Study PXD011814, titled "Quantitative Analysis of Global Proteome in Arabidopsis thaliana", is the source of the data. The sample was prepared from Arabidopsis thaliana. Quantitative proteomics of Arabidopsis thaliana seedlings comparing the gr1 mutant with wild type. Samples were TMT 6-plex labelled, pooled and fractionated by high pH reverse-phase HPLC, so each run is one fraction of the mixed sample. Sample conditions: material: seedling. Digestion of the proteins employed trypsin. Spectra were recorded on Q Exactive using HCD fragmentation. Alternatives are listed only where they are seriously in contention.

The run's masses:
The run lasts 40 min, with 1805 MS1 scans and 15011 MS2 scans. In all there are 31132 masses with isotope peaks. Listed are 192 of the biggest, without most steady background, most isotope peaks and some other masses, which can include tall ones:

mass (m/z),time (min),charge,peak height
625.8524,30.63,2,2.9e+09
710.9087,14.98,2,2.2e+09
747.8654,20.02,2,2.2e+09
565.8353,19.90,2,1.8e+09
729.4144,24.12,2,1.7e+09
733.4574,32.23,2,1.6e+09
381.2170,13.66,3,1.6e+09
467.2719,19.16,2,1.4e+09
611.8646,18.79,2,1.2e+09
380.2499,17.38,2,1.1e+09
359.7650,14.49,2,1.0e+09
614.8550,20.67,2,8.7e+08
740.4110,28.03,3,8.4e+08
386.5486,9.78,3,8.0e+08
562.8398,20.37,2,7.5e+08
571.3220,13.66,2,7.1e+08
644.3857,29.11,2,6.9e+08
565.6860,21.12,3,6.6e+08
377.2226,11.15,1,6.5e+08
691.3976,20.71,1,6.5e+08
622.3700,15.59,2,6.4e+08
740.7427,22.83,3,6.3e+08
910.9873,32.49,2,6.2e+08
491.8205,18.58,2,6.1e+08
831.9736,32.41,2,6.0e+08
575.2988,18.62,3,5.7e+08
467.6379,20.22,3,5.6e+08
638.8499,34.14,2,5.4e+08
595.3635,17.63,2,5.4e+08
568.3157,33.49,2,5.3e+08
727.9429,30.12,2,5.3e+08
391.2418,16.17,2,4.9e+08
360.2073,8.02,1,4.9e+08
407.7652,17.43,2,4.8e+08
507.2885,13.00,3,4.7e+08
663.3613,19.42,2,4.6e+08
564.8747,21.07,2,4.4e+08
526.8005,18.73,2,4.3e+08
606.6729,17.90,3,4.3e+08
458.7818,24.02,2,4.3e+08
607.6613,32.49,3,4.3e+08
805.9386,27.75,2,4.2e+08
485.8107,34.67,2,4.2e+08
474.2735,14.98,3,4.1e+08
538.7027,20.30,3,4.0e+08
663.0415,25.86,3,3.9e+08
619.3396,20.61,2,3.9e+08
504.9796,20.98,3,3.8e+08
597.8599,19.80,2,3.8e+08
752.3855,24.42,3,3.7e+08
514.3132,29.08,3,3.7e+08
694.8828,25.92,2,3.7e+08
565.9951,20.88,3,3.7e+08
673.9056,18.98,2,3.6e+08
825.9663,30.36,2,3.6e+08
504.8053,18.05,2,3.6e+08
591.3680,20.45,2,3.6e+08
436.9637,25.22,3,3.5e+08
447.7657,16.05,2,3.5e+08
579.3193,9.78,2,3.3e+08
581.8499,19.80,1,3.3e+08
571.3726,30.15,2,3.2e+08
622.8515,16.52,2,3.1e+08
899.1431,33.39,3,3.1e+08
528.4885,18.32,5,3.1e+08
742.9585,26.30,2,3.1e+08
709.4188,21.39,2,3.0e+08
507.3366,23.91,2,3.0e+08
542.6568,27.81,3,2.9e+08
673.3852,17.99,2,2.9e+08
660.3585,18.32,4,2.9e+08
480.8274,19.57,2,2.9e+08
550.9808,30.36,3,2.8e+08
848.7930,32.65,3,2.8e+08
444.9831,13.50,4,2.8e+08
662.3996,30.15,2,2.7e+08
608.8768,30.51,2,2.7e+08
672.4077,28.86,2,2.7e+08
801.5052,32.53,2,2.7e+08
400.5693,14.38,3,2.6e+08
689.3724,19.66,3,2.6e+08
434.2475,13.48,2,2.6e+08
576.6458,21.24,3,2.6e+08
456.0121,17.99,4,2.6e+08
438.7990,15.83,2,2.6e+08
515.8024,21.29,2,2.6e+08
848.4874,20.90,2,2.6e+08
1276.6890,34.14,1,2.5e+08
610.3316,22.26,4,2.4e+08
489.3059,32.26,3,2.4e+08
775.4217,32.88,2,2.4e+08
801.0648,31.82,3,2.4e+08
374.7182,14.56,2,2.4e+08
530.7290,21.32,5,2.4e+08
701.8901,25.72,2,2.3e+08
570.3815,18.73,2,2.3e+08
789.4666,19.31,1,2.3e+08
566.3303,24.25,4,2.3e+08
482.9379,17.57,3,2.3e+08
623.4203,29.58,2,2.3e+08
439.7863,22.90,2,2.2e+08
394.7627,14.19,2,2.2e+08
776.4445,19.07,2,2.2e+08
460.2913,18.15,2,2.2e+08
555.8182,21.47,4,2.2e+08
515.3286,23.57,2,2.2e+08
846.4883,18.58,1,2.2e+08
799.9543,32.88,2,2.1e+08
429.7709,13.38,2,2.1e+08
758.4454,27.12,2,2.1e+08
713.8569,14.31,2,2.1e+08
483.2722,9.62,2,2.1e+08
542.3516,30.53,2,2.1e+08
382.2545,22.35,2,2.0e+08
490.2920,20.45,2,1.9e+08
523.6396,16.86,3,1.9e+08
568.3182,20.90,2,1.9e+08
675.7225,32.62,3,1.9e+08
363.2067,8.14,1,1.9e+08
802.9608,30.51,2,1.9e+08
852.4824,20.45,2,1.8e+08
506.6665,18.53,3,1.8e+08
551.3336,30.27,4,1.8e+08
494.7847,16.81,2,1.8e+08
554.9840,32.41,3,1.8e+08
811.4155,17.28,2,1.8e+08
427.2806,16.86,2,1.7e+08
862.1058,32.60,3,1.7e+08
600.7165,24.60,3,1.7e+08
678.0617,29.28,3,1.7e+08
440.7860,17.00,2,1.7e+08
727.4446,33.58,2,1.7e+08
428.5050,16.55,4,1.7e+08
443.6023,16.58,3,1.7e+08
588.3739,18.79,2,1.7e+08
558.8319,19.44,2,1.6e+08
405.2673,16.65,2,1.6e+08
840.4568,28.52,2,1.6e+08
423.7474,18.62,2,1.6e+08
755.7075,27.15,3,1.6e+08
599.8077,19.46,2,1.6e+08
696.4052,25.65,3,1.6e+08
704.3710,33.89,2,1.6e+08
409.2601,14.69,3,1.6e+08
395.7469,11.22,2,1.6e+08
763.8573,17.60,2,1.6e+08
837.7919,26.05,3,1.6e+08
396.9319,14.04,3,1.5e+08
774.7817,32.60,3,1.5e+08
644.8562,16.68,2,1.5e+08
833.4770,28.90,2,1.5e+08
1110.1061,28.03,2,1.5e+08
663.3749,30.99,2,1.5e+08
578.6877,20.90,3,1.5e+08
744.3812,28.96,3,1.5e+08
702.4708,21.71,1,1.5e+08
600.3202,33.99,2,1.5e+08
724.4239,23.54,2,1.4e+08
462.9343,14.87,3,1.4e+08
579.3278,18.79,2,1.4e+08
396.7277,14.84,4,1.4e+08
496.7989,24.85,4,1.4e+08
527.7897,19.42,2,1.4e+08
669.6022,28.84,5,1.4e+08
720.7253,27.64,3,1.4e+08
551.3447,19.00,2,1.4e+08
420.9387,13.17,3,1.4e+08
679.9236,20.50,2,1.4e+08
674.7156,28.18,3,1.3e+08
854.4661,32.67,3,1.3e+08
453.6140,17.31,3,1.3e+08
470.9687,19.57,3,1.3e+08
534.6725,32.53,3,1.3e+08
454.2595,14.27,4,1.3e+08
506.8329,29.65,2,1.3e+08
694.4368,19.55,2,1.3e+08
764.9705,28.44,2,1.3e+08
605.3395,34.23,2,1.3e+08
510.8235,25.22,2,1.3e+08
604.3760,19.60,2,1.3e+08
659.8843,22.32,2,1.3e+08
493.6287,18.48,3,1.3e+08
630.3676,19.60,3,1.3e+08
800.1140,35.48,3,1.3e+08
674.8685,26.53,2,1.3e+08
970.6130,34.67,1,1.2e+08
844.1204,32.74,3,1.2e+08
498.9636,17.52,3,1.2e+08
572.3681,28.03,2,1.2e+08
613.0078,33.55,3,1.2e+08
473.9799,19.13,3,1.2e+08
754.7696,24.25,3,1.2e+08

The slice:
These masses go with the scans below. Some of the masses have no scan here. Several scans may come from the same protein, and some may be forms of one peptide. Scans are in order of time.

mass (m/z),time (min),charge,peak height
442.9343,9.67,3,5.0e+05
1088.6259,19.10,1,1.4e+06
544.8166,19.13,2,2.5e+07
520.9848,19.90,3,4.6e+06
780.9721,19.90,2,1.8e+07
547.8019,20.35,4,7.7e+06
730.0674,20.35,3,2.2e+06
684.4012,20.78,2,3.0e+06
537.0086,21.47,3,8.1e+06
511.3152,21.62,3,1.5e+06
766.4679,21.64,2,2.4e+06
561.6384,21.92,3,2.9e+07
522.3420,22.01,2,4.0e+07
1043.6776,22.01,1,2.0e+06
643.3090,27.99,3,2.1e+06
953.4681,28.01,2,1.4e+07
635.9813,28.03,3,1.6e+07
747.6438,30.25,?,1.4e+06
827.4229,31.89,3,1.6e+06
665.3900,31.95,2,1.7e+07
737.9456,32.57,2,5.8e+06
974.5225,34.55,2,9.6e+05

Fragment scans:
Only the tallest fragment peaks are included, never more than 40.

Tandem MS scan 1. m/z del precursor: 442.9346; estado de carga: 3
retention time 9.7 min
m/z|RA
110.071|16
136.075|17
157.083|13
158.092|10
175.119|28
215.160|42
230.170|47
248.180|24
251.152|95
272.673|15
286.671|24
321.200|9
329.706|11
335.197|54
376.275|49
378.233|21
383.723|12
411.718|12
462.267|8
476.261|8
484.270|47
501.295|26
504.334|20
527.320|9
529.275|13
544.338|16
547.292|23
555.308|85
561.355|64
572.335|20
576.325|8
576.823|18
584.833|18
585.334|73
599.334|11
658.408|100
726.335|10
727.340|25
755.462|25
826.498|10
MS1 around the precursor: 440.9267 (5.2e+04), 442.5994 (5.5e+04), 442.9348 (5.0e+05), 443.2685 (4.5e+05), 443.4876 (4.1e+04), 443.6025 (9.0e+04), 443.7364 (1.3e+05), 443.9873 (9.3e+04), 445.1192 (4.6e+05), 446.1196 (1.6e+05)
Possible sequences: {"(tmt)-RDAPPGQK(tmt)": "99%"}
From: Large ribosomal subunit protein uL2z (RPL8A, P46286)
Peak identities:
intact tag: 230.17
b2^2+: 251.15
b3^2+: 286.67
y4^2+: 329.71
b4^2+: 335.20
y1: 376.28
y5^2+: 378.23
b5^2+: 383.72
b7^2+: 476.26
b2-NH3: 484.27
b2: 501.30
y2: 504.33
a3: 544.34
b3-NH3: 555.31
y3: 561.36
b3: 572.34
y4: 658.41
y5: 755.46
y6: 826.50

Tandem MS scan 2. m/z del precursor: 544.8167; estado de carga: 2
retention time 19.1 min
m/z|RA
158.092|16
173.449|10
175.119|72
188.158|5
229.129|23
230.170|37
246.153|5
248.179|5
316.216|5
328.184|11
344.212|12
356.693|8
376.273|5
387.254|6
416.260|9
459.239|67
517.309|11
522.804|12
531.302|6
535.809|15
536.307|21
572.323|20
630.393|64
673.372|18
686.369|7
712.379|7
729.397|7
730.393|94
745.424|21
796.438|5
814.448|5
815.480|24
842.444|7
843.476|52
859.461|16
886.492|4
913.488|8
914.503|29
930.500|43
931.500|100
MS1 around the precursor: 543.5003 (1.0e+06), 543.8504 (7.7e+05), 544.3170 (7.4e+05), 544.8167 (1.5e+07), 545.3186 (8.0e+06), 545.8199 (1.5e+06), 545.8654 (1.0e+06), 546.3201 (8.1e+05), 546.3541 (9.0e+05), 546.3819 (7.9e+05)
Possible sequences: {"(tmt)-NDLTGLAR": "99%"}
From: V-type proton ATPase subunit D (VHA-D, Q9XGM1)
Peak identities:
y1-NH3: 158.09
y1: 175.12
y2-NH3: 229.13
intact tag: 230.17
y2: 246.15
a1: 316.22
b1: 344.21
y4: 416.26
b2: 459.24
y5: 517.31
prec-H2O^2+: 535.81
prec-NH3^2+: 536.31
b3: 572.32
y6: 630.39
b4: 673.37
b5-H2O: 712.38
b5: 730.39
y7: 745.42
a6: 815.48
b6: 843.48

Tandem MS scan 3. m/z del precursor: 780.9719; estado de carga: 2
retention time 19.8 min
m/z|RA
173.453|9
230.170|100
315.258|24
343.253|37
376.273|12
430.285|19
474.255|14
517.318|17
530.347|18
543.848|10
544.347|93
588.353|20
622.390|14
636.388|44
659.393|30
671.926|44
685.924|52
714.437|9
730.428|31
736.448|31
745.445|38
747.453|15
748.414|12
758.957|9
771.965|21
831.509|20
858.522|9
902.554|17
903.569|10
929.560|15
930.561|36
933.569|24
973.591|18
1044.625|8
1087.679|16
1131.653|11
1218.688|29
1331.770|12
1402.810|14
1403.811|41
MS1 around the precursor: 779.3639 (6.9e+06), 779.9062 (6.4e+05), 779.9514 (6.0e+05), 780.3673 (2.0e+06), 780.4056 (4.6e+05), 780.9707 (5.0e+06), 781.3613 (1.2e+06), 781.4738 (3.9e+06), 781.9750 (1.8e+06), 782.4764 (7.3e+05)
Possible sequences: {"(tmt)-LSSAAAK(tmt)PSVTA": "99%"}
From: Small ribosomal subunit protein eS6z (RPS6A, O48549)
Peak identities:
intact tag: 230.17
a1: 315.26
b1: 343.25
b2: 430.29
y5: 474.26
b3: 517.32
b7^2+: 544.35
b4: 588.35
b9^2+: 636.39
b5: 659.39
b10^2+: 685.92
b6: 730.43
b11^2+: 736.45
prec-H2O^2+: 771.97
y6: 831.51
y7: 902.55
y8: 973.59
y9: 1044.63
b7: 1087.68
y10: 1131.65
y11: 1218.69

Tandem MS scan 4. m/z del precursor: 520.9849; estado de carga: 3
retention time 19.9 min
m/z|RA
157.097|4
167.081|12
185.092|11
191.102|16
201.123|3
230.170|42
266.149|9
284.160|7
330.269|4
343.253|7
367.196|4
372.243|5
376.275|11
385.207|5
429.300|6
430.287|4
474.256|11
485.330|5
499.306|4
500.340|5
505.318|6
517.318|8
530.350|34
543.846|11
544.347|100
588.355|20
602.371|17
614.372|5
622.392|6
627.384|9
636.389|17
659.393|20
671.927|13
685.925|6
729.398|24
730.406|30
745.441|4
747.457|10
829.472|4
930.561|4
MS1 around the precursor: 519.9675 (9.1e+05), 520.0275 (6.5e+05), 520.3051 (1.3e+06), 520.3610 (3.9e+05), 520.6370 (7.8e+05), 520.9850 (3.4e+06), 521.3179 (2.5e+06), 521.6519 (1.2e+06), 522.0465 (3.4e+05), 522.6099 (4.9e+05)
Same neutral mass as scan 3, at another charge and at about the same time. The peaks in common include that scan's b2, b3, b4, b5, b7^2+, b9^2+, b10^2+ and y5.
Possible sequences: {"(tmt)-LSSAAAK(tmt)PSVTA": "99%"}
From: Small ribosomal subunit protein eS6z (RPS6A, O48549)
Peak identities:
internal PS-CO: 157.10
internal PS-H2O: 167.08
internal PS: 185.09
y2: 191.10
internal VT: 201.12
intact tag: 230.17
internal PSV-H2O: 266.15
internal PSV: 284.16
b1: 343.25
internal PSVT: 385.21
internal AK(tmt): 429.30
b2: 430.29
y5: 474.26
b3-H2O: 499.31
internal AAK(tmt): 500.34
b3: 517.32
b7^2+: 544.35
b4: 588.36
b9-H2O^2+: 627.38
b9^2+: 636.39
b5: 659.39
b10^2+: 685.93
Probably mixed in: (tmt)-AAIEDVQPEK(tmt)/3 at m/z 519.97, with b2 372.24, y1 376.28, b3 485.33, y2 505.32, y3 602.37, b4 614.37, b5 729.40

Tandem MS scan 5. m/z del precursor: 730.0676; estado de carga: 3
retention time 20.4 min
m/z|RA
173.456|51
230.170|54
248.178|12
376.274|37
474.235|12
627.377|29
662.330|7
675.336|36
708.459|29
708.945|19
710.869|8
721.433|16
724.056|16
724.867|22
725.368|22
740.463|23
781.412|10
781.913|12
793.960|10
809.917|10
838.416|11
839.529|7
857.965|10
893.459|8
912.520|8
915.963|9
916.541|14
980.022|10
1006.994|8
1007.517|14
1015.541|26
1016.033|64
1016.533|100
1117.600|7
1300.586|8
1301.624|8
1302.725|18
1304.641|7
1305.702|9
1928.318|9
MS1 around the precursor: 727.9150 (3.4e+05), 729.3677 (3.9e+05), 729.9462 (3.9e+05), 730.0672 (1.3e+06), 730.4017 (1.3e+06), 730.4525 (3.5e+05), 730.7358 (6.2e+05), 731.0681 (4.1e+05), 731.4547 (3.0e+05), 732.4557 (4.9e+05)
Possible sequences: {"(tmt)-EDEMK(tmt)EEVIGGHK(tmt)": "99%"}
From: Thioredoxin-like 3-1, chloroplastic (WCRKC1, Q9FG36)
Peak identities:
intact tag: 230.17
y1: 376.27
b2: 474.24
y4: 627.38
b7^2+: 675.34
prec-H2O^3+: 724.06
b8^2+: 724.87
b8^2+ isotope: 725.37
y5: 740.46
b9^2+: 781.41
b9^2+ isotope: 781.91
b10^2+: 809.92
y6: 839.53
y11^2+: 857.97

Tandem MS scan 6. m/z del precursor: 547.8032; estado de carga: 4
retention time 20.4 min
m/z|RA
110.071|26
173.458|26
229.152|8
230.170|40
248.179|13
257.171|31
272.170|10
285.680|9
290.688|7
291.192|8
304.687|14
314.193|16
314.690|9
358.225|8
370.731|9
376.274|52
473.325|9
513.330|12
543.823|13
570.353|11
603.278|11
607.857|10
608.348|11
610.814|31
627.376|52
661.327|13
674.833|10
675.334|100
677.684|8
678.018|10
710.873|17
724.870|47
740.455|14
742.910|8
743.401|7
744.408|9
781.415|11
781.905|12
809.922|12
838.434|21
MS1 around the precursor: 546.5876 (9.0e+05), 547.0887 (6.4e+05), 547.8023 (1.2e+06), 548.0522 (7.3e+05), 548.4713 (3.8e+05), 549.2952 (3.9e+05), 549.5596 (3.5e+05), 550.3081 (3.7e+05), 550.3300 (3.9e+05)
The same neutral mass as scan 5, at another charge and at about the same time. The peaks in common include that scan's b7^2+, b8^2+, b9^2+, b10^2+, y1, y4 and y5.
Possible sequences: {"(tmt)-EDEMK(tmt)EEVIGGHK(tmt)": "99%"}
From: Thioredoxin-like 3-1, chloroplastic (WCRKC1, Q9FG36)
Peak identities:
immonium H: 110.07
intact tag: 230.17
y2^2+: 257.17
y3^2+: 285.68
y4^2+: 314.19
y5^2+: 370.73
y1: 376.27
y2: 513.33
y3: 570.35
b3: 603.28
b6^2+: 610.81
y4: 627.38
b7^2+: 675.33
b8^2+: 724.87
y5: 740.46
b9^2+: 781.42
b10^2+: 809.92
b11^2+: 838.43

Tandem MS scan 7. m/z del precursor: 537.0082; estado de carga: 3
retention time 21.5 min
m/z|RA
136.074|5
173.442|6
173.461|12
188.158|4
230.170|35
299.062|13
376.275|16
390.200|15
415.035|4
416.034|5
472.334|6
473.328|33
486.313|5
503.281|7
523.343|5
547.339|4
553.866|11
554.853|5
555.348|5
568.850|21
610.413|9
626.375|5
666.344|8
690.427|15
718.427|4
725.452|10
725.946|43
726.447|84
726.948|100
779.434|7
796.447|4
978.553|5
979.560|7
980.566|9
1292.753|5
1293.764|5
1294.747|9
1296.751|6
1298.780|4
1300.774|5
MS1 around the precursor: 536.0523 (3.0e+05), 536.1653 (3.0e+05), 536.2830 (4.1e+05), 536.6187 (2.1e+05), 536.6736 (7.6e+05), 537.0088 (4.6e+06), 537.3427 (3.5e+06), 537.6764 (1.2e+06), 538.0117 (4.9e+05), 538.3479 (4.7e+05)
Possible sequences: {"(tmt)-C(cam)IYLK(tmt)PK(tmt)": "99%"}
From: Thioredoxin-like 3-1, chloroplastic (WCRKC1, Q9FG36) (or a close relative)
Peak identities:
immonium Y: 136.07
intact tag: 230.17
y1: 376.28
b1: 390.20
y4^2+: 472.33
y2: 473.33
b2: 503.28
y5^2+: 553.87
b5^2+: 568.85
y6^2+: 610.41
b3: 666.34
b4: 779.43

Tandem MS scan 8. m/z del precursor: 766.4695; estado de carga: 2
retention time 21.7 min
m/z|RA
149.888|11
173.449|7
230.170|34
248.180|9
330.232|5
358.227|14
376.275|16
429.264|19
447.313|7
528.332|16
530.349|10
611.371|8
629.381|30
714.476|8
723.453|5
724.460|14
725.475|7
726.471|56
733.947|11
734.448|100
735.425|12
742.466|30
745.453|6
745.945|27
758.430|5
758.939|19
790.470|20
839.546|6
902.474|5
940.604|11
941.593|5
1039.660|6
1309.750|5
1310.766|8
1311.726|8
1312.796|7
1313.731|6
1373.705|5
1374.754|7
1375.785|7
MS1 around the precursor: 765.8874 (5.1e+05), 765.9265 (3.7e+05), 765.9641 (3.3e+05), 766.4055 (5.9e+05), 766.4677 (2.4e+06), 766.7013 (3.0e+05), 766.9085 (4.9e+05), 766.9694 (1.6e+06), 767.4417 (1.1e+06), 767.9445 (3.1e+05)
Possible sequences: {"(tmt)-QAVTIPVM(ox)AK(tmt)": "99%"}
From: Pyridoxal 5'-phosphate synthase subunit PDX1.3 (PDX13, Q8L940)
Peak identities:
intact tag: 230.17
a1: 330.23
b1: 358.23
y1: 376.28
b2: 429.26
y2: 447.31
b3: 528.33
y3-CH4SO: 530.35
b4-H2O: 611.37
b4: 629.38
b5-H2O: 724.46
y5-CH4SO: 726.47
b5: 742.47
y5: 790.47
y7-CH4SO: 940.60

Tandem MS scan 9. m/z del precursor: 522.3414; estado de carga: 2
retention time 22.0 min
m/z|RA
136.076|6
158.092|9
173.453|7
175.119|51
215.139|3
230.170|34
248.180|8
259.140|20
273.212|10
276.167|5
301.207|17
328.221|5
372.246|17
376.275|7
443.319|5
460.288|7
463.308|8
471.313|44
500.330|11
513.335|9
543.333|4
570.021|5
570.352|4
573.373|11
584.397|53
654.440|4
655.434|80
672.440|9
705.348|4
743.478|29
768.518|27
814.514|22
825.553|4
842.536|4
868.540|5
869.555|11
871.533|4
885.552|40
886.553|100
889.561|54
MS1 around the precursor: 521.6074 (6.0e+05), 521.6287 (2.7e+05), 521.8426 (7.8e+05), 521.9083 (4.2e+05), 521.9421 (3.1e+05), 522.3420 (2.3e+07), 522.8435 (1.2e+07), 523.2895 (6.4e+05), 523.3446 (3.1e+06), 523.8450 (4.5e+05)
Possible sequences: {"(tmt)-AAVIALTR": "99%"}
From: T1N6.22 protein (T1N6.22, Q9LQ75)
Peak identities:
y1-NH3: 158.09
y1: 175.12
internal LT: 215.14
intact tag: 230.17
y2-NH3: 259.14
a1: 273.21
y2: 276.17
b1: 301.21
b2: 372.25
a3: 443.32
y4: 460.29
b3: 471.31
prec-H2O^2+: 513.34
y5: 573.37
b4: 584.40
b5: 655.43
y6: 672.44
y7: 743.48
b6: 768.52

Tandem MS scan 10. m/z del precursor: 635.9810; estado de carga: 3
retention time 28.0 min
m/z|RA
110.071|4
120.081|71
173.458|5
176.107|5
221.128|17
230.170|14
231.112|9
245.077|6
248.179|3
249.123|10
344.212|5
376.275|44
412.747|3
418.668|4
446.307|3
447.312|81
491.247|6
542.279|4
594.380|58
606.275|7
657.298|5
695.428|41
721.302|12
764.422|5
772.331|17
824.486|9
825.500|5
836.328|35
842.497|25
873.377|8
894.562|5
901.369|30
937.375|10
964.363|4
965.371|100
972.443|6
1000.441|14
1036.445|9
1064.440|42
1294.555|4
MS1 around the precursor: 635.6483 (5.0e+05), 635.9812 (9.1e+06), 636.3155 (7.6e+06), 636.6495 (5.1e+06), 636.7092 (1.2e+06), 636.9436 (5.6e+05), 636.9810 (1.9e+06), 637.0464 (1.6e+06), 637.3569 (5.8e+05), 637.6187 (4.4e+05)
Possible sequences: {"(tmt)-NM(ox)DDDEVFTFAK(tmt)": "99%"}
From: Pyridoxal 5'-phosphate synthase subunit PDX1.3 (PDX13, Q8L940) (or a close relative)
Peak identities:
immonium F: 120.08
internal FT-CO: 221.13
intact tag: 230.17
internal FT-H2O: 231.11
internal DE: 245.08
internal FT: 249.12
b1: 344.21
y1: 376.28
y5-H2O^2+: 412.75
y2: 447.31
b2: 491.25
b3-CH4SO: 542.28
y3: 594.38
b3: 606.28
y4: 695.43
b4: 721.30
b5-CH4SO: 772.33
y5-H2O: 824.49
b5: 836.33
y5: 842.50
b6-CH4SO: 901.37
a6: 937.38
b6: 965.37
b7-CH4SO: 1000.44
a7: 1036.45
b7: 1064.44
b9-H2O: 1294.56

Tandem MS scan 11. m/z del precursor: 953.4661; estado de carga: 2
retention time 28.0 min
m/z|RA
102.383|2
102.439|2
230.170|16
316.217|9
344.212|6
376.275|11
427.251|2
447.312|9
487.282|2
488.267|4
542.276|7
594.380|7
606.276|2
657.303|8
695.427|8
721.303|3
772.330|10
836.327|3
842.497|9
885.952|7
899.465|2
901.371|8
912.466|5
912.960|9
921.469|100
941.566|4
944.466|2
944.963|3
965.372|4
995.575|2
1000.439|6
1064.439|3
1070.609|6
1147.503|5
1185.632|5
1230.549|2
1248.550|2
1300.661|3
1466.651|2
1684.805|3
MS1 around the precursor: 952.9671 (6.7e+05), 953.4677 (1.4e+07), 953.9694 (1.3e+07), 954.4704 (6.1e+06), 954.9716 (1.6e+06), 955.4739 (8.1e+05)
Same neutral mass as scan 10, in a different charge state and at about the same time. Shared peaks include that scan's b5, b6, b7, y1, y2, y3, y4 and y5.
Possible sequences: {"(tmt)-NM(ox)DDDEVFTFAK(tmt)": "99%"}
From: Pyridoxal 5'-phosphate synthase subunit PDX1.3 (PDX13, Q8L940) (or a close relative)
Peak identities:
intact tag: 230.17
a1: 316.22
b1: 344.21
y1: 376.28
b2-CH4SO: 427.25
y2: 447.31
b3-CH4SO: 542.28
y3: 594.38
b3: 606.28
b4-CH4SO: 657.30
y4: 695.43
b4: 721.30
b5-CH4SO: 772.33
b5: 836.33
y5: 842.50
b6-CH4SO: 901.37
prec-CH4SO^2+: 921.47
y6: 941.57
prec-H2O^2+: 944.47
prec-NH3^2+: 944.96
b6: 965.37
b7-CH4SO: 1000.44
b7: 1064.44
y7: 1070.61
b8-CH4SO: 1147.50
y8: 1185.63
b9-CH4SO: 1248.55
y9: 1300.66

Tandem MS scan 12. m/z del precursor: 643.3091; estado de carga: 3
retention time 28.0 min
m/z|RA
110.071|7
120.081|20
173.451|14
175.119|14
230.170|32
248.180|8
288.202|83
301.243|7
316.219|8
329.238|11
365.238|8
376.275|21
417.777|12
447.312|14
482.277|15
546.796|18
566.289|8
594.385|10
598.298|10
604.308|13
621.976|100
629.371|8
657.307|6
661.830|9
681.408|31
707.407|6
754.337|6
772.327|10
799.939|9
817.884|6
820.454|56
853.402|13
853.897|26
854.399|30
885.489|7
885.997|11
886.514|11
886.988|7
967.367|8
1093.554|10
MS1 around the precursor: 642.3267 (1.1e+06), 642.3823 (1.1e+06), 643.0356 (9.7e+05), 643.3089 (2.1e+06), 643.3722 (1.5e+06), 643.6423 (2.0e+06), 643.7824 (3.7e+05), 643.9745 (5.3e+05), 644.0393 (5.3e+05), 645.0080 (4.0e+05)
Against scan 10, this peptide measures about 21.98 Da heavier. The peaks in common include that scan's y1, y2 and y3.
Possible sequences: {"(tmt)-NM(ox)DDDEVFTFAK(tmt) with a sodium ion in place of a proton (+21.982 Da) (unlocalised)": "90%"}
From: Pyridoxal 5'-phosphate synthase subunit PDX1.3 (PDX13, Q8L940) (or a close relative)
Peak identities:
immonium F: 120.08
intact tag: 230.17
a1: 316.22
y1: 376.28
y2: 447.31
y7^2+: 546.80
y3: 594.39
y8^2+: 604.31
prec-CH4SO^3+: 621.98
b4-CH4SO: 657.31
y9^2+: 661.83
b5-CH4SO: 772.33

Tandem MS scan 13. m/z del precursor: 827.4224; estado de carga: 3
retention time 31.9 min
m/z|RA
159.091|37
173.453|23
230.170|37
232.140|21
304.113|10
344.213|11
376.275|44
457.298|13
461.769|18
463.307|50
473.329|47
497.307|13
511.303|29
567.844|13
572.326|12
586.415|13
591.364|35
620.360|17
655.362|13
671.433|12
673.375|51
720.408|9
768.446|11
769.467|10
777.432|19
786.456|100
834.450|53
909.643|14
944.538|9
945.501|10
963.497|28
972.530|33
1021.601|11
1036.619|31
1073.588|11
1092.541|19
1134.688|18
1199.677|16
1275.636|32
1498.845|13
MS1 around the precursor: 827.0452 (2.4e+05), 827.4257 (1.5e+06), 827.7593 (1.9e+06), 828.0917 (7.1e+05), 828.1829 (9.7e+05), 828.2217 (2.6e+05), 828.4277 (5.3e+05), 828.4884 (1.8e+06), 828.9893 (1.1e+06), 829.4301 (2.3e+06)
Possible sequences: {"(tmt)-DNLTLWTSDLEEGGEQSK(tmt)": "99%"}
From: 14-3-3-like protein GF14 omicron (GRF11, Q9S9Z8)
Peak identities:
immonium W: 159.09
intact tag: 230.17
internal TSD: 304.11
y1: 376.28
y2: 463.31
b3: 572.33
y3: 591.36
b4-H2O: 655.36
b4: 673.38
y4: 720.41
b5-H2O: 768.45
y5: 777.43
b5: 786.46
y6: 834.45
a6: 944.54
y7-H2O: 945.50
y7: 963.50
b6: 972.53
b7: 1073.59
y8: 1092.54
b9: 1275.64

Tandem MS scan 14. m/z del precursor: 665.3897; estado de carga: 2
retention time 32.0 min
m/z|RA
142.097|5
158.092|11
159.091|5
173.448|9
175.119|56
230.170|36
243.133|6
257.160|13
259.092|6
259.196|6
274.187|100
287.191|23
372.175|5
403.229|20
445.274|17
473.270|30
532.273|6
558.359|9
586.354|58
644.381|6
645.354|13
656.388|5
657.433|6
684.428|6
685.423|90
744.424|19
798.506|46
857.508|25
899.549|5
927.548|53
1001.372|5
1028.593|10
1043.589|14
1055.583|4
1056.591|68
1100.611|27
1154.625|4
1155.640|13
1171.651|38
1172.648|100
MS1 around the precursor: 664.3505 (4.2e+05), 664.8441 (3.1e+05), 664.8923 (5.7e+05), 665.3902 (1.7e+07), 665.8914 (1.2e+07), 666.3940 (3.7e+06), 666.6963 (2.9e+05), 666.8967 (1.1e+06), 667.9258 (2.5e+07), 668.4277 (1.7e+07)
Possible sequences: {"(tmt)-GWLVIEEVR": "99%"}
From: Thioredoxin-like 3-1, chloroplastic (WCRKC1, Q9FG36)
Peak identities:
y1-NH3: 158.09
immonium W: 159.09
y1: 175.12
intact tag: 230.17
internal IE: 243.13
y2-NH3: 257.16
internal EE: 259.09
a1: 259.20
y2: 274.19
b1: 287.19
internal IEE: 372.18
y3: 403.23
a2: 445.27
b2: 473.27
y4: 532.27
a3: 558.36
b3: 586.35
y5: 645.35
prec-H2O^2+: 656.39
b4: 685.42
y6: 744.42
b5: 798.51
y7: 857.51
a6: 899.55
b6: 927.55
a7: 1028.59
y8: 1043.59
b7: 1056.59

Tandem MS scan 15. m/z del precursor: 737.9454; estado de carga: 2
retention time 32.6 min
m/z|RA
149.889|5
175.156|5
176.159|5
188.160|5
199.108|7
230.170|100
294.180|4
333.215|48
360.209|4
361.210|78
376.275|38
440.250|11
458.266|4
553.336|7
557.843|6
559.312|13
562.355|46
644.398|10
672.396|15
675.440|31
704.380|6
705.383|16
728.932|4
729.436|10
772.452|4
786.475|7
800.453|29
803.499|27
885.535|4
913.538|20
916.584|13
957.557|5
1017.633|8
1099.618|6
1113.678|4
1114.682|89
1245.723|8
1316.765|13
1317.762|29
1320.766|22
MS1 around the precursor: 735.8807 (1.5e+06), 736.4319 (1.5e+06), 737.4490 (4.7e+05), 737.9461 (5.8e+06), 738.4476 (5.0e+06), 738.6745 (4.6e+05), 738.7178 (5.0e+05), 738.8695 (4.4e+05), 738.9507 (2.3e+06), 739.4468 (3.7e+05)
Possible sequences: {"(tmt)-MPTIQLWK(tmt)": "99%"}
From: Thioredoxin-like 3-1, chloroplastic (WCRKC1, Q9FG36)
Peak identities:
internal PT: 199.11
intact tag: 230.17
a1: 333.22
b1: 361.21
y1: 376.28
b2-H2O: 440.25
b2: 458.27
internal PTIQL: 553.34
y7^2+: 557.84
b3: 559.31
y2: 562.36
a4: 644.40
b4: 672.40
y3: 675.44
prec-NH3^2+: 729.44
y4-NH3: 786.48
b5: 800.45
y4: 803.50
b6: 913.54
y5: 916.58
y6: 1017.63
b7: 1099.62
y7: 1114.68

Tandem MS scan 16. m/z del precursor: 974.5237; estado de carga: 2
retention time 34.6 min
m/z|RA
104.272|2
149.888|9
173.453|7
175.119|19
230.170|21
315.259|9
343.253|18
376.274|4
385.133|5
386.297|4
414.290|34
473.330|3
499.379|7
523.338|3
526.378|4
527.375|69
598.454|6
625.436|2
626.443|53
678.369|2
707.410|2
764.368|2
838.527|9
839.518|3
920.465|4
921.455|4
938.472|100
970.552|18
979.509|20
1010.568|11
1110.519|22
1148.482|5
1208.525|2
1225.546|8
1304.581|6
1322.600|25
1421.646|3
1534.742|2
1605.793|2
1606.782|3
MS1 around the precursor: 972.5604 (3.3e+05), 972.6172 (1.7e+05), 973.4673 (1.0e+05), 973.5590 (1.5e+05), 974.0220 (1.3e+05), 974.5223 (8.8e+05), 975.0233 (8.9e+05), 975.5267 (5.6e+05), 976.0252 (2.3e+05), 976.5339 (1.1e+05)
Possible sequences: {"(tmt)-LALVPN(deam)GDPSGLFFDR": "99%"}
From: T1N6.22 protein (T1N6.22, Q9LQ75)
Peak identities:
y1: 175.12
intact tag: 230.17
a1: 315.26
b1: 343.25
internal PN(deam)GD: 385.13
a2: 386.30
b2: 414.29
a3: 499.38
b3: 527.38
b4: 626.44
b6: 838.53
y8-H2O: 920.47
y8: 938.47
b8: 1010.57
y10: 1110.52
y11-NH3: 1208.53
y11: 1225.55
y12-H2O: 1304.58
y12: 1322.60
y14: 1534.74
y15: 1605.79

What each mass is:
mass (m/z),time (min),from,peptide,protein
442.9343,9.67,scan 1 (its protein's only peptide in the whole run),(tmt)-RDAPPGQK(tmt),RPL8A (rests on one peptide)
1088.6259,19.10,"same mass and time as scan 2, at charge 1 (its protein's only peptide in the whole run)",(tmt)-NDLTGLAR,VHA-D (rests on one peptide)
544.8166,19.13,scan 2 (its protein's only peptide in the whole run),(tmt)-NDLTGLAR,VHA-D (rests on one peptide)
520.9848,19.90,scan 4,(tmt)-LSSAAAK(tmt)PSVTA,RPS6A
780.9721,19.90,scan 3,(tmt)-LSSAAAK(tmt)PSVTA,RPS6A
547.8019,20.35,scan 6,(tmt)-EDEMK(tmt)EEVIGGHK(tmt),WCRKC1
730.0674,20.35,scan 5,(tmt)-EDEMK(tmt)EEVIGGHK(tmt),WCRKC1
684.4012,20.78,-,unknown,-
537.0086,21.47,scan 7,(tmt)-C(cam)IYLK(tmt)PK(tmt),WCRKC1 (or a close relative)
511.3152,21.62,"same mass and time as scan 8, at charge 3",(tmt)-QAVTIPVM(ox)AK(tmt),PDX13
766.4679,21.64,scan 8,(tmt)-QAVTIPVM(ox)AK(tmt),PDX13
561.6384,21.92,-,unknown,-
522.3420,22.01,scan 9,(tmt)-AAVIALTR,T1N6.22
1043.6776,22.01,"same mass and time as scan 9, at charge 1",(tmt)-AAVIALTR,T1N6.22
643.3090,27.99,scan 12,"(tmt)-NM(ox)DDDEVFTFAK(tmt) and a sodium ion in place of a proton (+21.982 Da), position not fixed by the fragments",PDX13 (or a close relative)
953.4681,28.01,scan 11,(tmt)-NM(ox)DDDEVFTFAK(tmt),PDX13 (or a close relative)
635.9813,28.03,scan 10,(tmt)-NM(ox)DDDEVFTFAK(tmt),PDX13 (or a close relative)
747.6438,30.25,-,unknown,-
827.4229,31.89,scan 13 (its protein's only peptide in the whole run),(tmt)-DNLTLWTSDLEEGGEQSK(tmt),GRF11 (rests on one peptide)
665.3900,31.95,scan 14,(tmt)-GWLVIEEVR,WCRKC1
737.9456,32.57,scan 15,(tmt)-MPTIQLWK(tmt),WCRKC1
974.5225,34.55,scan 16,(tmt)-LALVPN(deam)GDPSGLFFDR,T1N6.22

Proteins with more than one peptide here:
- Scans 5, 6, 7, 14 and 15: 4 peptides of Thioredoxin-like 3-1, chloroplastic (WCRKC1, Q9FG36). These scans cover residues 133-139 and 174-203 of its 210 residues. 1 of the peptides could also come from a close relative.
- Scans 8, 10, 11 and 12: 2 peptides of Pyridoxal 5'-phosphate synthase subunit PDX1.3 (PDX13, Q8L940). These scans cover residues 88-97 and 192-203 of its 309 residues. 1 of the peptides could also come from a close relative.
- Scans 9 and 16: 2 peptides of T1N6.22 protein (T1N6.22, Q9LQ75). These scans cover residues 255-262 and 304-319 of its 325 residues.